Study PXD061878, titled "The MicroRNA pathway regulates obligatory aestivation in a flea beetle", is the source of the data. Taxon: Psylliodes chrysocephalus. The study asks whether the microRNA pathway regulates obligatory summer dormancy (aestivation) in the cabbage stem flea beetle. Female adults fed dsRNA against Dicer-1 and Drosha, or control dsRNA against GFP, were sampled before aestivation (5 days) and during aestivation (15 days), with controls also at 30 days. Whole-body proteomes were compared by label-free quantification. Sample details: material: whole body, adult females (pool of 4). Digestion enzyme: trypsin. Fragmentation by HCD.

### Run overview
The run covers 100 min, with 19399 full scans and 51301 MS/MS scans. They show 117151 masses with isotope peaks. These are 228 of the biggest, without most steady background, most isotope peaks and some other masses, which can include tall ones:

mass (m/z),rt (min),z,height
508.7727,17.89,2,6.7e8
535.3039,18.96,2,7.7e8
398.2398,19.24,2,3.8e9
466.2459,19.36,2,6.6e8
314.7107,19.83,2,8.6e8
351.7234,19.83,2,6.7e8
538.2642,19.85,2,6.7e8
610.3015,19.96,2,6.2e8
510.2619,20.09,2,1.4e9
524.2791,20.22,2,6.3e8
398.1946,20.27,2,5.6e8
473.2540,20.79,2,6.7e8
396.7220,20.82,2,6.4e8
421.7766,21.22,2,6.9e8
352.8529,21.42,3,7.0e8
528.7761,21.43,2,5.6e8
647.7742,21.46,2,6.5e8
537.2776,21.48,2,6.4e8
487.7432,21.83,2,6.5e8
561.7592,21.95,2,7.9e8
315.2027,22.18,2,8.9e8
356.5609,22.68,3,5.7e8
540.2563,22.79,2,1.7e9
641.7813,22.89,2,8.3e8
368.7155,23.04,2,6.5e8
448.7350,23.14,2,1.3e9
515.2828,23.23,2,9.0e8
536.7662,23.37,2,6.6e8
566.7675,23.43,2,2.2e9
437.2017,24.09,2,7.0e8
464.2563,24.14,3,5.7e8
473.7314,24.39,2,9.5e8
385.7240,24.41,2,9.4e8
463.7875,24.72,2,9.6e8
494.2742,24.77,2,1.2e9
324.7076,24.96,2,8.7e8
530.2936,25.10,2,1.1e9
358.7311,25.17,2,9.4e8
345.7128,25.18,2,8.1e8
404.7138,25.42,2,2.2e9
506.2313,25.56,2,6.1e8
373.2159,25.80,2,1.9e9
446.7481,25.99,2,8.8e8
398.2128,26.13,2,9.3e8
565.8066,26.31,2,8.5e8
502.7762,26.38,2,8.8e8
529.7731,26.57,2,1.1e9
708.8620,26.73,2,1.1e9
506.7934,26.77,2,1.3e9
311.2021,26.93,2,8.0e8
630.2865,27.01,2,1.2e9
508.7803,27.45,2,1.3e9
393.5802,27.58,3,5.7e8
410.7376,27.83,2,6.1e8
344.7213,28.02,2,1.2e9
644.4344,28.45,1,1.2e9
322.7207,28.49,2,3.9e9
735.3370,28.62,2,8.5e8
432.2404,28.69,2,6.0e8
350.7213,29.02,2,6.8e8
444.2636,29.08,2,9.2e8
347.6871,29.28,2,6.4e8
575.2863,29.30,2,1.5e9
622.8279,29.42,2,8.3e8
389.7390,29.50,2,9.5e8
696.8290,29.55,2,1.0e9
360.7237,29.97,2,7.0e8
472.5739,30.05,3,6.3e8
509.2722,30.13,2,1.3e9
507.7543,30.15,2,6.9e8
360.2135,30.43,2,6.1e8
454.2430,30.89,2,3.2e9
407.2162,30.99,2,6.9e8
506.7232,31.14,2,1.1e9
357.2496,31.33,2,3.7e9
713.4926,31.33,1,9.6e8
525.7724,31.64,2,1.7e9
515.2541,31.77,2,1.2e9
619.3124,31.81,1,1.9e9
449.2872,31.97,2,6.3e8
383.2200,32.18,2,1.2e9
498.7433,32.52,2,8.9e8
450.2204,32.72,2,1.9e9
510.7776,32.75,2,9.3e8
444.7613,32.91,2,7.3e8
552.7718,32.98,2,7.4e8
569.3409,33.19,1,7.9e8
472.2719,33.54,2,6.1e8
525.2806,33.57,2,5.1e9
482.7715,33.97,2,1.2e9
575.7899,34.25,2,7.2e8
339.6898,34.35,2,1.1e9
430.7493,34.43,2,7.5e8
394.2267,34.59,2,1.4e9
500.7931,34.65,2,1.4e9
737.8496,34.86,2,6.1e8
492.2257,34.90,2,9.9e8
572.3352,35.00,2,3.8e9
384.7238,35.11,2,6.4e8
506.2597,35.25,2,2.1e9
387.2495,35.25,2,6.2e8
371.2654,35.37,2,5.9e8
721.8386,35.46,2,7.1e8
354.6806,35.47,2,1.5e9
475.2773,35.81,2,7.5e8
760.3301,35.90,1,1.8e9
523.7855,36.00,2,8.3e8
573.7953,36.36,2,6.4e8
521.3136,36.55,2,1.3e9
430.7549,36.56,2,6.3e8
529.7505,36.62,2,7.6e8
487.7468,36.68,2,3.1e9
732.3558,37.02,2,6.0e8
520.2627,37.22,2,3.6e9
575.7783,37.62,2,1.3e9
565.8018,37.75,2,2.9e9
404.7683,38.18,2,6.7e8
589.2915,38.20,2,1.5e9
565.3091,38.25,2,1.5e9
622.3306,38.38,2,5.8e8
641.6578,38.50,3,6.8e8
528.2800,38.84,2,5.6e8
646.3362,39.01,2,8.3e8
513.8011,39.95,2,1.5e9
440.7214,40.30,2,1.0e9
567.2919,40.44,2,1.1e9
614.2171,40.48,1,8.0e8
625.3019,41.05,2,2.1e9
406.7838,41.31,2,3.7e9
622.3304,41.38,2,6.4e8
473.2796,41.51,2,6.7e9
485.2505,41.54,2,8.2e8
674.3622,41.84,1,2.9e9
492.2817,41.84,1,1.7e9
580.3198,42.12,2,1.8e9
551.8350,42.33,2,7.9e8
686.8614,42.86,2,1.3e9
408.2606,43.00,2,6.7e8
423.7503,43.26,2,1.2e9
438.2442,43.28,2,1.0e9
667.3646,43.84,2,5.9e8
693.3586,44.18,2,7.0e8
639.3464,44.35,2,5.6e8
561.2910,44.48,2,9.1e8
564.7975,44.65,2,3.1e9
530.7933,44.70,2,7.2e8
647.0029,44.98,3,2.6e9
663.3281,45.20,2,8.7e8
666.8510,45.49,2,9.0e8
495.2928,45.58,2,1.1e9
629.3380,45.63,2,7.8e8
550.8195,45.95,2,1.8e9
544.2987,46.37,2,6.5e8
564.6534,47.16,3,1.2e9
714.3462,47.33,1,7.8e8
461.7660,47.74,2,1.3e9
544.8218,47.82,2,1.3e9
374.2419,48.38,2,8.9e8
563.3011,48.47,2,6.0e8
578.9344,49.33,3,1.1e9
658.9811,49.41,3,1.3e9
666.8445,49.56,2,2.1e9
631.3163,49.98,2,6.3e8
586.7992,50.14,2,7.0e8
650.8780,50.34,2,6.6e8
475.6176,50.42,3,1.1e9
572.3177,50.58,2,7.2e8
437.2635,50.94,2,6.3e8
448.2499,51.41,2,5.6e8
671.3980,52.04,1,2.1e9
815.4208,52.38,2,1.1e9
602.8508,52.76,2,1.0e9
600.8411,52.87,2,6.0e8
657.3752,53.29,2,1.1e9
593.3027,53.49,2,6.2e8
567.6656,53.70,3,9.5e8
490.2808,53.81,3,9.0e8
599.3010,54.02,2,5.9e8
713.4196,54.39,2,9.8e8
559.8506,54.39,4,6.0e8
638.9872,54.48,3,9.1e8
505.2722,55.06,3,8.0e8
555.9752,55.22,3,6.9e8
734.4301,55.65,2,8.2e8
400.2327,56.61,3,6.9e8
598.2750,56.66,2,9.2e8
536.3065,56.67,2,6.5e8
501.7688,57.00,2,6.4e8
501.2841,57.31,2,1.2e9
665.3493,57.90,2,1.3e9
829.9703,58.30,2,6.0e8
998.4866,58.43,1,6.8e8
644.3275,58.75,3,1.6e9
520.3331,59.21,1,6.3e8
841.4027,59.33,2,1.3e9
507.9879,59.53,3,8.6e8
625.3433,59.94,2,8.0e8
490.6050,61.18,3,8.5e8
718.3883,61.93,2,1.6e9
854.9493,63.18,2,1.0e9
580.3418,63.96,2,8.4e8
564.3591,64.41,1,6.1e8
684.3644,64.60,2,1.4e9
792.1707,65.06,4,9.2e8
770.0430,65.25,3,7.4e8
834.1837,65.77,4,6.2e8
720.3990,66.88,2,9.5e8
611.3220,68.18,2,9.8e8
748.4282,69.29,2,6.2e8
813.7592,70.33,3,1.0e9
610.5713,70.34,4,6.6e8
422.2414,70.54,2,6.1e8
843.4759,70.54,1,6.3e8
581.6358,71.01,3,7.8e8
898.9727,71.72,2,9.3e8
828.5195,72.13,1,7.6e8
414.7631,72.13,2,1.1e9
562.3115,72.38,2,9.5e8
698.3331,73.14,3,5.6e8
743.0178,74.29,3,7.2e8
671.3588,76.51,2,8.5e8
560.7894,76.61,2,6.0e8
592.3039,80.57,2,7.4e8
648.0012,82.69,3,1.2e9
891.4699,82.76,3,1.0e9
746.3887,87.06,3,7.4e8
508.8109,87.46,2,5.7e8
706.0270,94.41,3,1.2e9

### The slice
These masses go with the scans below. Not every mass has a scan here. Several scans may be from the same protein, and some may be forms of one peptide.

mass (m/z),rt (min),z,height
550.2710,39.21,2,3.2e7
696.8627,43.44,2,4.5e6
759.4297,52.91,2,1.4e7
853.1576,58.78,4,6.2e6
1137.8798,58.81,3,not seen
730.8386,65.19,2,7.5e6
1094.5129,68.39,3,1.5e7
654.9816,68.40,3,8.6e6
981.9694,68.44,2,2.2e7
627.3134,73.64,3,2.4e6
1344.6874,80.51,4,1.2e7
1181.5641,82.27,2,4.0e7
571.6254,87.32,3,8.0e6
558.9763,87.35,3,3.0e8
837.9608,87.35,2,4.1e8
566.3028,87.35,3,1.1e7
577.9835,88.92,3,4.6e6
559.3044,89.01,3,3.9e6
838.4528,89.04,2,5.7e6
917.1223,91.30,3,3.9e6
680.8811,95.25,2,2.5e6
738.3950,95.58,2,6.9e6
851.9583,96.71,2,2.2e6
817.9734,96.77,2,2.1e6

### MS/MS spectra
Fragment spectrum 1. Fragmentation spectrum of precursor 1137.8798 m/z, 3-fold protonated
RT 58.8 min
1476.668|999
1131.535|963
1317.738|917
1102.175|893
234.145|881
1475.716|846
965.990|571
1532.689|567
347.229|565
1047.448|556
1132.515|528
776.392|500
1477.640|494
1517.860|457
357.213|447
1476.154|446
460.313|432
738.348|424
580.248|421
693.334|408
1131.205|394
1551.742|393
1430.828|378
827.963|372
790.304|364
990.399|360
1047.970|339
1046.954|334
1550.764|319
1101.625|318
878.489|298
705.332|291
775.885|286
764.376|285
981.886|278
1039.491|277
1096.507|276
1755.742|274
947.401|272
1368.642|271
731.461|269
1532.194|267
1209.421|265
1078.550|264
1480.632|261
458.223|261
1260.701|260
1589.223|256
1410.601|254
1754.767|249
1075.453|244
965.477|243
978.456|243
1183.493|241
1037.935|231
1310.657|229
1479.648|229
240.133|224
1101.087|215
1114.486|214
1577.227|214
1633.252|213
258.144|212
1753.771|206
ID: KEAEGC[+57.0215]DC[+57.0215]MQGFQLTHSLGGGTGSGLGTLLISK picked at isotope +2
ID confidence: very likely
Peak identities:
234.145  y2
347.229  y3
460.313  y4
731.461  y7
1260.701  y14
1317.738  y15
1430.828  y16
1517.860  y17
827.963  y18++
878.489  y19++
1101.087  y23++
1310.657  y26++
258.144  b2
458.223  b4
790.304  b7
1209.421  b10
1755.742  b15
990.399  b17++
1046.954  b18++
1075.453  b19++
1532.194  b30++
1532.689  y30-NH3++
240.133  b2-H2O
981.886  b17-NH3++
1037.935  b18-H2O++
1410.601  b28-NH3++
1131.205  precursor-H2O+++
1131.535  precursor-NH3+++
1047.448  b18++ M+1

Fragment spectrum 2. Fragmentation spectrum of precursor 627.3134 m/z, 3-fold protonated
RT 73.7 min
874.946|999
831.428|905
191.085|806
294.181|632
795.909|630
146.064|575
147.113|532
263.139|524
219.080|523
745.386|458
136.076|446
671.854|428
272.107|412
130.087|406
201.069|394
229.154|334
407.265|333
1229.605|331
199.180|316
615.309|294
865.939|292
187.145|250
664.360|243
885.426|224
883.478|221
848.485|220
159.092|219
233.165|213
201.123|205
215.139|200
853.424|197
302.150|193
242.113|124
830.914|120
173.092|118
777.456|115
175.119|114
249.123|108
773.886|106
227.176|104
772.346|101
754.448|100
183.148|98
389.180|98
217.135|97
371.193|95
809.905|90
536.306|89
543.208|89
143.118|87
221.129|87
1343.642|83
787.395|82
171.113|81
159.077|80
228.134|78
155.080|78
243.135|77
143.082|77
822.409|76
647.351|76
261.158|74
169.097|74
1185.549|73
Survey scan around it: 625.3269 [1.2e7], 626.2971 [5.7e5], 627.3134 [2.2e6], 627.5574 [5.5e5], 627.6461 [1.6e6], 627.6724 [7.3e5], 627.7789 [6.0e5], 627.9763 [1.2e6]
ID: no peptide assigned

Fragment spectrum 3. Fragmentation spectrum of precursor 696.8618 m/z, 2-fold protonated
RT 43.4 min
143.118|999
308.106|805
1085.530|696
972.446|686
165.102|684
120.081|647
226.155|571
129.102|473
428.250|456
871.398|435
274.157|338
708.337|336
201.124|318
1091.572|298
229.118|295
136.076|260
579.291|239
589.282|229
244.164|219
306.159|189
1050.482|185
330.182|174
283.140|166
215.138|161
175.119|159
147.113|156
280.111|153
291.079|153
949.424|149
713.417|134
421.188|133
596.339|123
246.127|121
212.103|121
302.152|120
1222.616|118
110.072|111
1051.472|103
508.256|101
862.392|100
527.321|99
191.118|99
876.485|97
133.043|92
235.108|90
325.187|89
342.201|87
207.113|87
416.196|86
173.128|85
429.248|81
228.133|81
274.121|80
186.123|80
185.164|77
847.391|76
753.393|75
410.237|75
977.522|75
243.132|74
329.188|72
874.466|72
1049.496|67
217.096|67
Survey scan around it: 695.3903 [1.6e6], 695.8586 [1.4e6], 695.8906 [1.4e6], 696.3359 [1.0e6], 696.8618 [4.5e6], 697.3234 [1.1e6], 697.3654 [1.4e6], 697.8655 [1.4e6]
ID: [+57.0215]-IMNTYSVVPSPK
ID confidence: very likely
Peak identities:
147.113  y1
244.164  y2
428.250  y4
527.321  y5
713.417  y7
876.485  y8
977.522  y9
1091.572  y10
1222.616  y11
302.152  b2
416.196  b3
129.102  y1-H2O
226.155  y2-H2O
410.237  y4-H2O
143.118  a1
274.157  a2
136.076  imm. Y

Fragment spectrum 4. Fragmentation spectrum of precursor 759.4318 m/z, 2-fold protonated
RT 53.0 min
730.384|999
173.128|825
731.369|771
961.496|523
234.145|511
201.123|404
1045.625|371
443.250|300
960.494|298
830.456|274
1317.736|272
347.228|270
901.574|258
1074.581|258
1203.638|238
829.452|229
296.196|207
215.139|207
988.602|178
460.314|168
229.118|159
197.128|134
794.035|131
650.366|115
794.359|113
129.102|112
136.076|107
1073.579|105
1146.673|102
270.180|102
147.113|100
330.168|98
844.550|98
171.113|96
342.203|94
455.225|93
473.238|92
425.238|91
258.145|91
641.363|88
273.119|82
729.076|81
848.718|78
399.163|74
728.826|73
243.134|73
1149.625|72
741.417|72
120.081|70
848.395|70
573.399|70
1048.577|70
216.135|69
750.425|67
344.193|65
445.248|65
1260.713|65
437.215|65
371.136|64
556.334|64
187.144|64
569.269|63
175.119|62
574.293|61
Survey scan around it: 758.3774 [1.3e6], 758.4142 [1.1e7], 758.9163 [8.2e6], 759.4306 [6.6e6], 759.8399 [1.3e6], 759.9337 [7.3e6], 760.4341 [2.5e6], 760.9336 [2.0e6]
ID: SLGGGTGSGLGTLLISK
ID confidence: near certain
Peak identities:
147.113  y1
234.145  y2
347.228  y3
460.314  y4
573.399  y5
844.550  y8
901.574  y9
988.602  y10
1045.625  y11
1146.673  y12
1260.713  y14
1317.736  y15
201.123  b2
258.145  b3
473.238  b6
129.102  y1-H2O
216.135  y2-H2O
650.366  y15-H2O++
455.225  b6-H2O
173.128  a2
750.425  precursor-H2O++
273.119  internal GGGT

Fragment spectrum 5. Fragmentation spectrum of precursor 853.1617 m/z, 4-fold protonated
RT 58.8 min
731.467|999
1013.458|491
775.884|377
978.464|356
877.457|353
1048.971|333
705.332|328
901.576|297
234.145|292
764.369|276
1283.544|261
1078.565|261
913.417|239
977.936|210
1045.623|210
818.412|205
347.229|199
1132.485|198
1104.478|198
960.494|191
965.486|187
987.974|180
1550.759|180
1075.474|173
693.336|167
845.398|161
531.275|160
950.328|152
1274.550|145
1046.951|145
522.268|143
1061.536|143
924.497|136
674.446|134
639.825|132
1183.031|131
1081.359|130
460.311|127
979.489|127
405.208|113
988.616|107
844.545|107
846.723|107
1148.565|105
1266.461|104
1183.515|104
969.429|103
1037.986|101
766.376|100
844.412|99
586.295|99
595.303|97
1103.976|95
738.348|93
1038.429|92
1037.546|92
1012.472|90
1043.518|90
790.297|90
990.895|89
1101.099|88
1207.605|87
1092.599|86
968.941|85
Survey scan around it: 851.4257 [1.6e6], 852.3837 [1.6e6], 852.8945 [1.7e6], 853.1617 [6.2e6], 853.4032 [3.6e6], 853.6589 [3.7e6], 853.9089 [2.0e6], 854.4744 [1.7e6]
Relative to scan 4, this peptide measures about 1891.77 Da heavier. Recurring here: scan 4's y2, y3, y4, y8, y9, y10 and y11.
ID: KEAEGC[+57.0215]DC[+57.0215]MQGFQLTHSLGGGTGSGLGTLLISK
ID confidence: near certain
Peak identities:
234.145  y2
347.229  y3
460.311  y4
674.446  y6
731.467  y7
844.545  y8
901.576  y9
988.616  y10
1045.623  y11
1101.099  y23++
790.297  b7
950.328  b8
1081.359  b9
1266.461  b11
1046.951  b18++
1075.474  b19++
1103.976  b20++
1132.485  b21++
1283.544  b25++
1092.599  y23-NH3++
1038.429  b18-NH3++
1274.550  b25-H2O++
1104.478  b20++ M+1

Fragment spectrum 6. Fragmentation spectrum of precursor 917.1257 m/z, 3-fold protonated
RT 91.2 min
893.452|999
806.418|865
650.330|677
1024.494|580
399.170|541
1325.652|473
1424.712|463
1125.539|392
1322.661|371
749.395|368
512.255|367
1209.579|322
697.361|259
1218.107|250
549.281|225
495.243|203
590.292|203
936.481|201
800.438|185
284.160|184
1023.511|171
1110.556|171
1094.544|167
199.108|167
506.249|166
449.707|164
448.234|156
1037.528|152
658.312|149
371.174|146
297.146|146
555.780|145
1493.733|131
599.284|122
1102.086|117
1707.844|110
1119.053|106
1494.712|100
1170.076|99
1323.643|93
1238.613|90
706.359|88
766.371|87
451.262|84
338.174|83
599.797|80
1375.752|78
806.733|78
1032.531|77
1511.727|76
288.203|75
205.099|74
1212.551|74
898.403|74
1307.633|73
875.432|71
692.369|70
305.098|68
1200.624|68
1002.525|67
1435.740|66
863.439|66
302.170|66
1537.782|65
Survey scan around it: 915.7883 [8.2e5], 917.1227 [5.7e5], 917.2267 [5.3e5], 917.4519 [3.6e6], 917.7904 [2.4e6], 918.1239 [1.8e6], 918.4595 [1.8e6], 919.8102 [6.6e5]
ID: VPNP[+15.9949]SYGDLNHLVSLTMSGVTTC[+57.0215]LR picked at isotope +2
ID confidence: toss-up
Not ruled out: VP[+15.9949]NPSYGDLNHLVSLTMSGVTTC[+57.0215]LR picked at isotope +2 - toss-up
Same sequence; the site is what is uncertain.
Peak identities for the first candidate:
288.203  y2
448.234  y3
549.281  y4
650.330  y5
749.395  y6
806.418  y7
893.452  y8
1024.494  y9
1125.539  y10
1238.613  y11
1325.652  y12
1424.712  y13
1037.528  y19++
1119.053  y20++
1323.643  b12
875.432  y8-H2O
1307.633  y12-H2O
1110.556  y20-NH3++
284.160  internal SLT-H2O
302.170  internal SLT

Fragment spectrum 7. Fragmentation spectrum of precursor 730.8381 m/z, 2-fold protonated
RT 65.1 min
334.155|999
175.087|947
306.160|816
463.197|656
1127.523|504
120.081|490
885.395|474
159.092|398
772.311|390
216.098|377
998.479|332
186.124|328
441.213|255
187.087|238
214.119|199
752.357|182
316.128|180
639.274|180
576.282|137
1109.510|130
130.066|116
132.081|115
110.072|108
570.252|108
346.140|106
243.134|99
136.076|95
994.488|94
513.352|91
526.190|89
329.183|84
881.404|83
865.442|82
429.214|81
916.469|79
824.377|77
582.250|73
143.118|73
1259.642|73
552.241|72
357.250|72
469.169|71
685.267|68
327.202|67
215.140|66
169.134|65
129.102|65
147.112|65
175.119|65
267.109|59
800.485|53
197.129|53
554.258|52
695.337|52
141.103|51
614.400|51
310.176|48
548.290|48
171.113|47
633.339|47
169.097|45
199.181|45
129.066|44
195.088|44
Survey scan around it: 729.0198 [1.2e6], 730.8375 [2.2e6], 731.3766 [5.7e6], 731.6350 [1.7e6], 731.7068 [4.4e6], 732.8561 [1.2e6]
ID: FWEIISDEHGID
ID confidence: near certain
Peak identities:
441.213  y4
570.252  y5
772.311  y7
885.395  y8
998.479  y9
1127.523  y10
334.155  b2
463.197  b3
576.282  b4
552.241  y5-H2O
1109.510  y10-H2O
306.160  a2
548.290  a4
143.118  internal GI-CO
171.113  internal GI
195.088  internal HG
215.140  internal EI-CO
243.134  internal EI
267.109  internal EH
316.128  internal WE
429.214  internal WEI
469.169  internal SDEH
110.072  imm. H
120.081  imm. F
159.092  imm. W

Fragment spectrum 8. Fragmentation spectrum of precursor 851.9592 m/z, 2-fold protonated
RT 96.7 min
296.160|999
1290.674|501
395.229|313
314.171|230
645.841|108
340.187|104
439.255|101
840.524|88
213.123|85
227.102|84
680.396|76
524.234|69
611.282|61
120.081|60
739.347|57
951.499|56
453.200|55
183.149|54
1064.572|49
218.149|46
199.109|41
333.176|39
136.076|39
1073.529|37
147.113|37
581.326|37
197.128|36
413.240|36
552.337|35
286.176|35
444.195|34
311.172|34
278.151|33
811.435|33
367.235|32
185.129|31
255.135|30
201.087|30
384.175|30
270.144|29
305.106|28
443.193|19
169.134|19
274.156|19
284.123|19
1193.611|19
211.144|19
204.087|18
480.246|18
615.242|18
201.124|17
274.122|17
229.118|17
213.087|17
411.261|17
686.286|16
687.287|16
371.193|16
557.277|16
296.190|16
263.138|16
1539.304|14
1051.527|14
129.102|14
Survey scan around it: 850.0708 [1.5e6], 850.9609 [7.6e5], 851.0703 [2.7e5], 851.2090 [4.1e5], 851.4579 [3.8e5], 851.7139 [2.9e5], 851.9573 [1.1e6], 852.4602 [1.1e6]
ID: [+27.9949]-ALTVPELVLQMFDAK
ID confidence: likely
Peak identities:
147.113  y1
218.149  y2
333.176  y3
480.246  y4
611.282  y5
739.347  y6
951.499  y8
1064.572  y9
1193.611  y10
1290.674  y11
645.841  y11++
213.123  b2
314.171  b3
413.240  b4
129.102  y1-H2O
201.124  y2-NH3
296.160  b3-H2O
395.229  b4-H2O
185.129  a2
286.176  a3
169.134  internal VP-CO
197.128  internal VP
199.109  internal PE-CO
227.102  internal PE
340.187  internal PEL
411.261  internal LTVP
439.255  internal VPEL
552.337  internal PELVL
680.396  internal PELVLQ
120.081  imm. F

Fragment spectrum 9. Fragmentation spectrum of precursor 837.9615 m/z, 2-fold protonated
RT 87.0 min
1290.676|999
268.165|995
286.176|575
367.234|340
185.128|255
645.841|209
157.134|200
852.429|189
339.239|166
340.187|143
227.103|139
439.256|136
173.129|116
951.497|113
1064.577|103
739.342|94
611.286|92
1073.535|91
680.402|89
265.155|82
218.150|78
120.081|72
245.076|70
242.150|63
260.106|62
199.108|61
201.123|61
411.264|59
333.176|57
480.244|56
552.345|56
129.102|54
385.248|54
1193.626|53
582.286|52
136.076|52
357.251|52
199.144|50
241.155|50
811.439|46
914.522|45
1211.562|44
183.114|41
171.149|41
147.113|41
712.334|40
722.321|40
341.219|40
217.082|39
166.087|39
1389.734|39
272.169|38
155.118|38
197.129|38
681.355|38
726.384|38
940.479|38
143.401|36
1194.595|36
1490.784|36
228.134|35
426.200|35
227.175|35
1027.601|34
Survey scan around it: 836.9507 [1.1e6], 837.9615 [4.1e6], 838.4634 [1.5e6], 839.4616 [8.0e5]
ID: ALTVPELVLQMFDAK
ID confidence: near certain
Peak identities:
147.113  y1
218.150  y2
333.176  y3
480.244  y4
611.286  y5
739.342  y6
852.429  y7
951.497  y8
1064.577  y9
1193.626  y10
1290.676  y11
645.841  y11++
1389.734  y12
1490.784  y13
185.128  b2
286.176  b3
385.248  b4
129.102  y1-H2O
201.123  y2-NH3
722.321  y6-NH3
268.165  b3-H2O
367.234  b4-H2O
157.134  a2
357.251  a4
197.129  internal VP
199.108  internal PE-CO
227.103  internal PE
242.150  internal LQ
260.106  internal QM
340.187  internal PEL
341.219  internal VLQ
439.256  internal VPEL
680.402  internal PELVLQ
120.081  imm. F

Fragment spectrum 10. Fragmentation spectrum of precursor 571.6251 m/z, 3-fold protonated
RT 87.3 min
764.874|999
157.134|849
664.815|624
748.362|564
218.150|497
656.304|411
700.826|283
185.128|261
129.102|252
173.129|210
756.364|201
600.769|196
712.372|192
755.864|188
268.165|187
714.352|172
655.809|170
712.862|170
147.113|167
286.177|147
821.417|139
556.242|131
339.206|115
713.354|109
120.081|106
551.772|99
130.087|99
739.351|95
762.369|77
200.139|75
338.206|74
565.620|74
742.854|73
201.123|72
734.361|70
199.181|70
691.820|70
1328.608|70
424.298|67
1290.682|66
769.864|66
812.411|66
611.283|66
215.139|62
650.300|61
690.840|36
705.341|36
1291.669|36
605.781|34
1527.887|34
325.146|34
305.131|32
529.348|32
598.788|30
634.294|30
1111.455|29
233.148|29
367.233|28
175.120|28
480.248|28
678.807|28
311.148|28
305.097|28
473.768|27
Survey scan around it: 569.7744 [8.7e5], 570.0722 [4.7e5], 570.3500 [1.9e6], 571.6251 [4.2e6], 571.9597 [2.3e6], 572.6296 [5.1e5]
Against scan 9, this peptide measures about 37.95 Da heavier. The peaks in common include scan 9's b2, b3, y1, y2, y4, y5 and y6. Moved by the same mass, divided by the ion's charge: scan 9's y11++ to 664.815.
ID: ALTVPELVLQMFDAK with a calcium ion in place of two protons (+37.947 Da); the site is not settled
ID confidence: very likely
Peak identities:
147.113  y1
218.150  y2
480.248  y4
611.283  y5
739.351  y6
664.815  y11++
714.352  y12++
764.874  y13++
821.417  y14++
185.128  b2
286.177  b3
762.369  b7
129.102  y1-H2O
130.087  y1-NH3
200.139  y2-H2O
201.123  y2-NH3
655.809  y11-H2O++
656.304  y11-NH3++
705.341  y12-H2O++
755.864  y13-H2O++
756.364  y13-NH3++
812.411  y14-H2O++
268.165  b3-H2O
367.233  b4-H2O
157.134  a2
565.620  precursor-H2O+++
215.139  internal LT
120.081  imm. F

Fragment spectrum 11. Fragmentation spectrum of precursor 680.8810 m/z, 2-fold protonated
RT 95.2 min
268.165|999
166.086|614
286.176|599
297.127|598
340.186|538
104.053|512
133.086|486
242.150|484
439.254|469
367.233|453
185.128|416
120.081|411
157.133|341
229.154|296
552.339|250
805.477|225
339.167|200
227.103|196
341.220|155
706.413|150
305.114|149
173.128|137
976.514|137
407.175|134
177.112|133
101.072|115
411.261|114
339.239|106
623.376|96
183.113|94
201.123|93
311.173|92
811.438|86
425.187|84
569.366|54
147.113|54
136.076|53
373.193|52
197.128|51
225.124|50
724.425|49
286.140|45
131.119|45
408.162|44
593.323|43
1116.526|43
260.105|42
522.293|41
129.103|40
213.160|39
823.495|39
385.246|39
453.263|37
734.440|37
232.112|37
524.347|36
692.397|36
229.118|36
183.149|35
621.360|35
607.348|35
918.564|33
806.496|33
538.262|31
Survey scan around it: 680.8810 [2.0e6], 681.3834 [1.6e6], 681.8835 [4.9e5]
Compared with scan 9, this peptide measures about 314.16 Da lighter. Recurring here: scan 9's b2, b3 and b4. Moved by the same mass: that scan's y4 to 166.086 (y1 here), y5 to 297.127 (y2 here), y6 to 425.187 (y3 here), y7 to 538.262 (y4 here), y11 to 976.514 (y8 here).
ID: ALTVPELVLQMF
ID confidence: near certain
Peak identities:
166.086  y1
297.127  y2
425.187  y3
538.262  y4
976.514  y8
185.128  b2
286.176  b3
385.246  b4
724.425  b7
823.495  b8
407.175  y3-H2O
408.162  y3-NH3
268.165  b3-H2O
367.233  b4-H2O
593.323  b6-H2O
706.413  b7-H2O
805.477  b8-H2O
918.564  b9-H2O
157.133  a2
173.128  internal TV-CO
183.113  internal TV-H2O
197.128  internal VP
201.123  internal TV
213.160  internal LV
227.103  internal PE
232.112  internal QM-CO
242.150  internal LQ
260.105  internal QM
340.186  internal PEL
341.220  internal VLQ
373.193  internal LQM
411.261  internal LTVP
439.254  internal VPEL
552.339  internal PELVL
101.072  imm. Q
104.053  imm. M
120.081  imm. F

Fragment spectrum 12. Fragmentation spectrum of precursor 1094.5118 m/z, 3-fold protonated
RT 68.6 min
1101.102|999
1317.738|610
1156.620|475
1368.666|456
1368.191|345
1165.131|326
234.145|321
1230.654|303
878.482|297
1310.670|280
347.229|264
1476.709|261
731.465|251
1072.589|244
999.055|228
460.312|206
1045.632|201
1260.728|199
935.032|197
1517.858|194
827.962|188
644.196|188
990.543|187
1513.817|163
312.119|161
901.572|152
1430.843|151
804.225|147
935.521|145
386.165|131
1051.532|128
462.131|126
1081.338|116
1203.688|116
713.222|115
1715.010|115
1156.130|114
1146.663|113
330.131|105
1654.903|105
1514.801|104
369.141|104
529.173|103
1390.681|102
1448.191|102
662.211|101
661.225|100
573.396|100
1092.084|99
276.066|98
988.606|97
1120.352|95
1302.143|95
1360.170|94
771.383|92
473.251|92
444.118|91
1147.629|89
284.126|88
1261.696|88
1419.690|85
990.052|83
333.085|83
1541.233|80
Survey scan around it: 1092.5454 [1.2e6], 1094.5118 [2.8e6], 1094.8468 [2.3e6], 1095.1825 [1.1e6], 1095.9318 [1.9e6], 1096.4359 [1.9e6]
Against scan 5, the neutral mass is about 128.10 Da lighter. Recurring here: that scan's y2, y3, y4, y7, y9, y10, y11 and y23++.
ID: EAEGC[+57.0215]DC[+57.0215]MQGFQLTHSLGGGTGSGLGTLLISK
ID confidence: near certain
Peak identities:
234.145  y2
347.229  y3
460.312  y4
573.396  y5
731.465  y7
901.572  y9
988.606  y10
1045.632  y11
1146.663  y12
1203.688  y13
1260.728  y14
1317.738  y15
1430.843  y16
1517.858  y17
1654.903  y18
827.962  y18++
878.482  y19++
935.032  y20++
999.055  y21++
1072.589  y22++
1101.102  y23++
1165.131  y24++
1230.654  y25++
1310.670  y26++
1368.191  y27++
1448.191  y28++
1476.709  y29++
1541.233  y30++
330.131  b3
662.211  b6
1081.338  b9
990.052  y21-H2O++
990.543  y21-NH3++
1092.084  y23-H2O++
1156.130  y24-H2O++
1156.620  y24-NH3++
1302.143  y26-NH3++
312.119  b3-H2O
369.141  b4-H2O
529.173  b5-H2O
644.196  b6-H2O
804.225  b7-H2O
1120.352  b10-H2O
276.066  internal C[+57.0215]D
333.085  internal GC[+57.0215]D
462.131  internal EGC[+57.0215]D

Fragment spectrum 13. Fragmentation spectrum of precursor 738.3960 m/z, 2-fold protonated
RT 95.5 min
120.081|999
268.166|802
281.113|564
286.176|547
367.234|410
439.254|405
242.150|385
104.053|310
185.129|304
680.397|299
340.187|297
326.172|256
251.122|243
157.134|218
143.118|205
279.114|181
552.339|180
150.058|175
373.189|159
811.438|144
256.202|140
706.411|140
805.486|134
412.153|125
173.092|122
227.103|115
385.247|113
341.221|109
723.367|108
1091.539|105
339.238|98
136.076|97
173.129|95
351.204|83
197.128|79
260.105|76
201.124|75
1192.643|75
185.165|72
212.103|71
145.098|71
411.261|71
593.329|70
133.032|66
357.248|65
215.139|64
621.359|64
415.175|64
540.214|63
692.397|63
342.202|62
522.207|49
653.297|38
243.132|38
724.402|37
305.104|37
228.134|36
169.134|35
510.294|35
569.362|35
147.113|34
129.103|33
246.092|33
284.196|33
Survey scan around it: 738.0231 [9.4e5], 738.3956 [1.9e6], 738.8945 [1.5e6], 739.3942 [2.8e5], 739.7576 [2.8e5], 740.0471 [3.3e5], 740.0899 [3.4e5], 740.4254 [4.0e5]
Compared with scan 11, this peptide measures about 115.03 Da heavier. Shared peaks include that scan's b2, b3 and b4. Shifted by that mass: scan 11's y1 to 281.113 (y2 here), y2 to 412.153 (y3 here), y3 to 540.214 (y4 here), y4 to 653.297 (y5 here), y8 to 1091.539 (y9 here).
ID: ALTVPELVLQMFD
ID confidence: near certain
Peak identities:
281.113  y2
412.153  y3
540.214  y4
653.297  y5
1091.539  y9
185.129  b2
286.176  b3
385.247  b4
522.207  y4-H2O
268.166  b3-H2O
367.234  b4-H2O
593.329  b6-H2O
706.411  b7-H2O
805.486  b8-H2O
157.134  a2
357.248  a4
169.134  internal VP-CO
173.129  internal TV-CO
197.128  internal VP
201.124  internal TV
215.139  internal LT
227.103  internal PE
242.150  internal LQ
243.132  internal EL
251.122  internal MF-CO
260.105  internal QM
279.114  internal MF
326.172  internal VPE
340.187  internal PEL
341.221  internal VLQ
342.202  internal ELV
373.189  internal LQM
411.261  internal LTVP
439.254  internal VPEL
552.339  internal PELVL
680.397  internal PELVLQ
104.053  imm. M
120.081  imm. F

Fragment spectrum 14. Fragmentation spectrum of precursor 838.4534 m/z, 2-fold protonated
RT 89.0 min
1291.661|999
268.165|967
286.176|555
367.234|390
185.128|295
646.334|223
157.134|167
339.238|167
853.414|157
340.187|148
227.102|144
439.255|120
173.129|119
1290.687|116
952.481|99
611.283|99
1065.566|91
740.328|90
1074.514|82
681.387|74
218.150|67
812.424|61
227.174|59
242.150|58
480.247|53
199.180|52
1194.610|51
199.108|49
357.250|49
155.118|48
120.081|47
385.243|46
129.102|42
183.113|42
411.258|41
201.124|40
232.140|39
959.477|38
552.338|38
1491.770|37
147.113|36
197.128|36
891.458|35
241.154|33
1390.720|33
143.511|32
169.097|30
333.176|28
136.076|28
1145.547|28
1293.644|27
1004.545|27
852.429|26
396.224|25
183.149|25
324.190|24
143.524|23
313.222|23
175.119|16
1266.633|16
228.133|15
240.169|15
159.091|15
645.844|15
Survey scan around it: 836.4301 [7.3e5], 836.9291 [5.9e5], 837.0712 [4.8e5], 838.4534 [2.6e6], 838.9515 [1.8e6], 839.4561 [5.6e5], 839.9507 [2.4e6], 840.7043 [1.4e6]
Relative to scan 9, this peptide measures about 0.98 Da heavier. The peaks in common include scan 9's b2, b3, b4, y1, y2, y3, y4 and y5. Shifted by that mass: scan 9's y6 to 740.328, y7 to 853.414, y8 to 952.481, y9 to 1065.566, y10 to 1194.610.
ID: ALTVPELVLQ[+0.9840]MFDAK
ID confidence: near certain
Peak identities:
147.113  y1
218.150  y2
333.176  y3
480.247  y4
611.283  y5
740.328  y6
853.414  y7
952.481  y8
1065.566  y9
1194.610  y10
1291.661  y11
646.334  y11++
1390.720  y12
1491.770  y13
185.128  b2
286.176  b3
385.243  b4
129.102  y1-H2O
201.124  y2-NH3
268.165  b3-H2O
367.234  b4-H2O
157.134  a2
357.250  a4
197.128  internal VP
199.108  internal PE-CO
227.102  internal PE
340.187  internal PEL
411.258  internal LTVP
439.255  internal VPEL
552.338  internal PELVL
120.081  imm. F

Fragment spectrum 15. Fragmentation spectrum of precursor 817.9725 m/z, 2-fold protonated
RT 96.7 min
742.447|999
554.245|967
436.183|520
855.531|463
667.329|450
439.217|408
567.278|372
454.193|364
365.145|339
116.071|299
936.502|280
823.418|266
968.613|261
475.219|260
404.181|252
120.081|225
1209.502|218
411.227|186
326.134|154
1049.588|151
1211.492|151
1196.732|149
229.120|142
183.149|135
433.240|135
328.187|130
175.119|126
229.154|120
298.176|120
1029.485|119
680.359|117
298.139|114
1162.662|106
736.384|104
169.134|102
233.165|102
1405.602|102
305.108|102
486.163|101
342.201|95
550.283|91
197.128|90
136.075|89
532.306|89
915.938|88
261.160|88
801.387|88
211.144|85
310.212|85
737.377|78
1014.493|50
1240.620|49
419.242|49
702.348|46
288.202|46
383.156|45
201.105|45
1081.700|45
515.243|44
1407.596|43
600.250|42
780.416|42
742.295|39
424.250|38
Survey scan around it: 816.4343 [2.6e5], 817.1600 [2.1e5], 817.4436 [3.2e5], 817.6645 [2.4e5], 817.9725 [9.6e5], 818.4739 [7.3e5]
ID: [-17.0265]-QDVIDLLLPLVNTAK
ID confidence: near certain
Peak identities:
433.240  y4
532.306  y5
742.447  y7
855.531  y8
968.613  y9
1081.700  y10
1196.732  y11
326.134  b3
439.217  b4
554.245  b5
667.329  b6
780.416  b7
298.139  a3
310.212  internal PLV
328.187  internal DVI
342.201  internal IDL

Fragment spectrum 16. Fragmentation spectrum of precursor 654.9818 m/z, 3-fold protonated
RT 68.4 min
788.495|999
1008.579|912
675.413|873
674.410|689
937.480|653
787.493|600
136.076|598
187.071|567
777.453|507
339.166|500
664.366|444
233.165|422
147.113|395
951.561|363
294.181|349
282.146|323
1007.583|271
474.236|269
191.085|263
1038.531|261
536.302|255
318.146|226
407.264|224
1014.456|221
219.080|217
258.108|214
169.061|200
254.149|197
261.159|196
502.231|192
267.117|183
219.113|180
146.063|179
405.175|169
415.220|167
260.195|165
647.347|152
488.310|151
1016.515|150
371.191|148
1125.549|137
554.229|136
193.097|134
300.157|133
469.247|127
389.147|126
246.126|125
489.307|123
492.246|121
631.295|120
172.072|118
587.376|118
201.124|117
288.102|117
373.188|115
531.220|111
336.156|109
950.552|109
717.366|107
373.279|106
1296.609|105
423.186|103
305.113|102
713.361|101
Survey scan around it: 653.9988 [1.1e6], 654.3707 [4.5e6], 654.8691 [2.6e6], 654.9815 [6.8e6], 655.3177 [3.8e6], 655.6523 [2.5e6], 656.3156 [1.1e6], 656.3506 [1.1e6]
ID: MSSTFIGNSTC[+57.0215]IQELFK
ID confidence: near certain
Peak identities:
147.113  y1
294.181  y2
407.264  y3
536.302  y4
664.366  y5
777.453  y6
937.480  y7
469.247  y7++
1038.531  y8
1125.549  y9
1296.609  y11
219.080  b2
554.229  b5
647.347  y5-NH3
288.102  b3-H2O
389.147  b4-H2O
191.085  a2
318.146  internal STF-H2O
336.156  internal STF
371.191  internal IQE
423.186  internal SSTF
531.220  internal C[+57.0215]IQE
Probably mixed in: EGLGYISVDLLK/2 at m/z 653.87, with b2 187.071, y2 260.195, b3 300.157, y3 373.279, y4 488.310, y5 587.376, y6 674.410, y7 787.493, y8 950.552, y9 1007.583

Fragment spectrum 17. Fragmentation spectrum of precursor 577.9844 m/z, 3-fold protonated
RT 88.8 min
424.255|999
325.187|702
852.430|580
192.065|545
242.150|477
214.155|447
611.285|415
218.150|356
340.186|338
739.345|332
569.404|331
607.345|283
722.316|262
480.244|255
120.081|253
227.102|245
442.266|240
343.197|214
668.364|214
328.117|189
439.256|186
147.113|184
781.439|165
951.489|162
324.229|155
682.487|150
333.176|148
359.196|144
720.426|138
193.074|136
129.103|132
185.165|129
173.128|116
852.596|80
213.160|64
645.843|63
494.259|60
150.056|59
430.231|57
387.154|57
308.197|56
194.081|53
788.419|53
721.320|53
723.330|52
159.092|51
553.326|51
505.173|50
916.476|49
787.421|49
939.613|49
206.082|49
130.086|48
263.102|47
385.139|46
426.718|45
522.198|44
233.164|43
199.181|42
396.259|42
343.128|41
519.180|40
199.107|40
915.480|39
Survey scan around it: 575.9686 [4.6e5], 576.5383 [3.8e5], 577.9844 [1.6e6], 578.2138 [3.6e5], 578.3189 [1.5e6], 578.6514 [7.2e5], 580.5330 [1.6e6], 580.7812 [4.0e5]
Relative to scan 9, the neutral mass is about 57.02 Da heavier. Shared peaks include scan 9's y2, y3, y4, y5, y6, y7, y8 and y11++. Moved by the same mass: that scan's b2 to 242.150, b3 to 343.197, b4 to 442.266.
ID: [+57.0215]-ALTVPELVLQMFDAK
ID confidence: likely
Peak identities:
147.113  y1
218.150  y2
333.176  y3
480.244  y4
611.285  y5
739.345  y6
852.430  y7
426.718  y7++
951.489  y8
645.843  y11++
242.150  b2
343.197  b3
442.266  b4
668.364  b6
781.439  b7
129.103  y1-H2O
130.086  y1-NH3
722.316  y6-NH3
325.187  b3-H2O
424.255  b4-H2O
214.155  a2
185.165  internal LV-CO
199.107  internal PE-CO
213.160  internal LV
227.102  internal PE
263.102  internal FD
340.186  internal PEL
439.256  internal VPEL
522.198  internal QMFD
120.081  imm. F

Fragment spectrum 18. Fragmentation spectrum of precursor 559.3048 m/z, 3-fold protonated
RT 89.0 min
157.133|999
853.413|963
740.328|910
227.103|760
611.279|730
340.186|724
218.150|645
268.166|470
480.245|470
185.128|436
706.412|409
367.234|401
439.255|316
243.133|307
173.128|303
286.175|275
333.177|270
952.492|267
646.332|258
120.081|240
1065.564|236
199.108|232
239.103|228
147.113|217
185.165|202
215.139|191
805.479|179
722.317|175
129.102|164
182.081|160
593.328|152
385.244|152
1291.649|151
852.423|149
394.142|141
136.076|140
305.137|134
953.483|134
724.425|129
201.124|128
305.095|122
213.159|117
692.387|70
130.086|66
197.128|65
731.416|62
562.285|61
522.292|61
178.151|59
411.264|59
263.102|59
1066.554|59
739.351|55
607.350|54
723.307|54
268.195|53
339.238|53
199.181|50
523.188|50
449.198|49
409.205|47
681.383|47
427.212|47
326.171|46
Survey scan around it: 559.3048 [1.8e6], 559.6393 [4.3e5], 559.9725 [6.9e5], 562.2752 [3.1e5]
Same neutral mass as scan 14, at another charge and at about the same time. Recurring here: that scan's y3, y4, y5, y6, y7, y9, y11 and y11++.
ID: ALTVPELVLQ[+0.9840]MFDAK
ID confidence: near certain
Peak identities:
147.113  y1
218.150  y2
333.177  y3
480.245  y4
611.279  y5
740.328  y6
853.413  y7
427.212  y7++
1065.564  y9
1291.649  y11
646.332  y11++
185.128  b2
286.175  b3
385.244  b4
724.425  b7
129.102  y1-H2O
130.086  y1-NH3
201.124  y2-NH3
722.317  y6-H2O
723.307  y6-NH3
268.166  b3-H2O
367.234  b4-H2O
593.328  b6-H2O
706.412  b7-H2O
805.479  b8-H2O
157.133  a2
185.165  internal LV-CO
197.128  internal VP
199.108  internal PE-CO
213.159  internal LV
215.139  internal LT
227.103  internal PE
243.133  internal EL
263.102  internal FD
326.171  internal VPE
340.186  internal PEL
394.142  internal MFD
439.255  internal VPEL
523.188  internal Q[+0.9840]MFD
681.383  internal PELVLQ[+0.9840]
120.081  imm. F

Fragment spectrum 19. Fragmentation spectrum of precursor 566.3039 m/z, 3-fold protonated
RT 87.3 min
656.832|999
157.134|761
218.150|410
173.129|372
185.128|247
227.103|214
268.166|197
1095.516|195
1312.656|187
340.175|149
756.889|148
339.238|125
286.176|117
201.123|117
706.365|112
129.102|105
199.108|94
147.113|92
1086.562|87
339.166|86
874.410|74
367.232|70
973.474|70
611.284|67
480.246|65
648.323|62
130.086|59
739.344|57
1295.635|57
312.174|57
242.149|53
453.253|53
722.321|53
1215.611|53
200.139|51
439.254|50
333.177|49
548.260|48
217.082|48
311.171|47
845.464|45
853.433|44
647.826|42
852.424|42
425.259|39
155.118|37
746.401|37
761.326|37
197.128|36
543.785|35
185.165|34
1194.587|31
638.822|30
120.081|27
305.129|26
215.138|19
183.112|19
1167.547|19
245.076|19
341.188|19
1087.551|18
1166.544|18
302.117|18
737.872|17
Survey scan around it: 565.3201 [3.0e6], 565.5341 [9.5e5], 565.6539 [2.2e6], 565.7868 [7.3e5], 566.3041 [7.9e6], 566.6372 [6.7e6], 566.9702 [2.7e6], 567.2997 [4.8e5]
ID: no confident match

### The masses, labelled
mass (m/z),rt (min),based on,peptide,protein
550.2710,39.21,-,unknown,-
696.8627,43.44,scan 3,[+57.0215]-IMNTYSVVPSPK,Tubulin beta chain (A0A9P0G355)
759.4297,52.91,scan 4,SLGGGTGSGLGTLLISK,a variant or close relative of Tubulin beta chain (A0A9P0G355)
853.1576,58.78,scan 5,KEAEGC[+57.0215]DC[+57.0215]MQGFQLTHSLGGGTGSGLGTLLISK,a variant or close relative of Tubulin beta chain (A0A9P0G355)
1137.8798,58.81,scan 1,KEAEGC[+57.0215]DC[+57.0215]MQGFQLTHSLGGGTGSGLGTLLISK picked at isotope +2,a variant or close relative of Tubulin beta chain (A0A9P0G355)
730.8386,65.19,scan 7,FWEIISDEHGID,Tubulin beta chain (A0A9P0G355)
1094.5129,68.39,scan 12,EAEGC[+57.0215]DC[+57.0215]MQGFQLTHSLGGGTGSGLGTLLISK,a variant or close relative of Tubulin beta chain (A0A9P0G355)
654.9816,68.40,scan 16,MSSTFIGNSTC[+57.0215]IQELFK,a variant or close relative of Tubulin beta chain (A0A9P0G355)
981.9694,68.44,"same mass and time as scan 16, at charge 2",MSSTFIGNSTC[+57.0215]IQELFK,a variant or close relative of Tubulin beta chain (A0A9P0G355)
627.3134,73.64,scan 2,unknown,-
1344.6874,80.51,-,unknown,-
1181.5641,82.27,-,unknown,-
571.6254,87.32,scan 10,"ALTVPELVLQMFDAK, carrying a calcium ion in place of two protons (+37.947 Da) at an undetermined site",a variant or close relative of Tubulin beta chain (A0A9P0G355)
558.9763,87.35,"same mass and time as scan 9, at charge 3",ALTVPELVLQMFDAK,a variant or close relative of Tubulin beta chain (A0A9P0G355)
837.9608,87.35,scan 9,ALTVPELVLQMFDAK,a variant or close relative of Tubulin beta chain (A0A9P0G355)
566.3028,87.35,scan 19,unknown,-
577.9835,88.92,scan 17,[+57.0215]-ALTVPELVLQMFDAK (uncertain),"a variant or close relative of Tubulin beta chain (A0A9P0G355), if the peptide is right"
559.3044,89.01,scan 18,ALTVPELVLQ[+0.9840]MFDAK,a variant or close relative of Tubulin beta chain (A0A9P0G355)
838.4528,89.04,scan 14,ALTVPELVLQ[+0.9840]MFDAK,a variant or close relative of Tubulin beta chain (A0A9P0G355)
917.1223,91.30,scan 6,VPNP[+15.9949]SYGDLNHLVSLTMSGVTTC[+57.0215]LR picked at isotope +2 (site uncertain),a variant or close relative of Tubulin beta chain (A0A9P0G355)
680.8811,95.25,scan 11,ALTVPELVLQMF,a variant or close relative of Tubulin beta chain (A0A9P0G355)
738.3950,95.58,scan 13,ALTVPELVLQMFD,a variant or close relative of Tubulin beta chain (A0A9P0G355)
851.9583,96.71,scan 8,[+27.9949]-ALTVPELVLQMFDAK (uncertain),"a variant or close relative of Tubulin beta chain (A0A9P0G355), if the peptide is right"
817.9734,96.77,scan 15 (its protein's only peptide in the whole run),[-17.0265]-QDVIDLLLPLVNTAK,26S proteasome non-ATPase regulatory subunit 2 (A0A9P0G389) (rests on one peptide)

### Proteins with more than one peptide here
- Scans 1, 3, 4, 5, 6, 7, 9, 10, 11, 12, 13, 14, 16 and 18: 10 peptides of Tubulin beta chain (PSYICH_LOCUS1846, A0A9P0G355) or of its close relatives. Scans 8 and 17 may belong here too.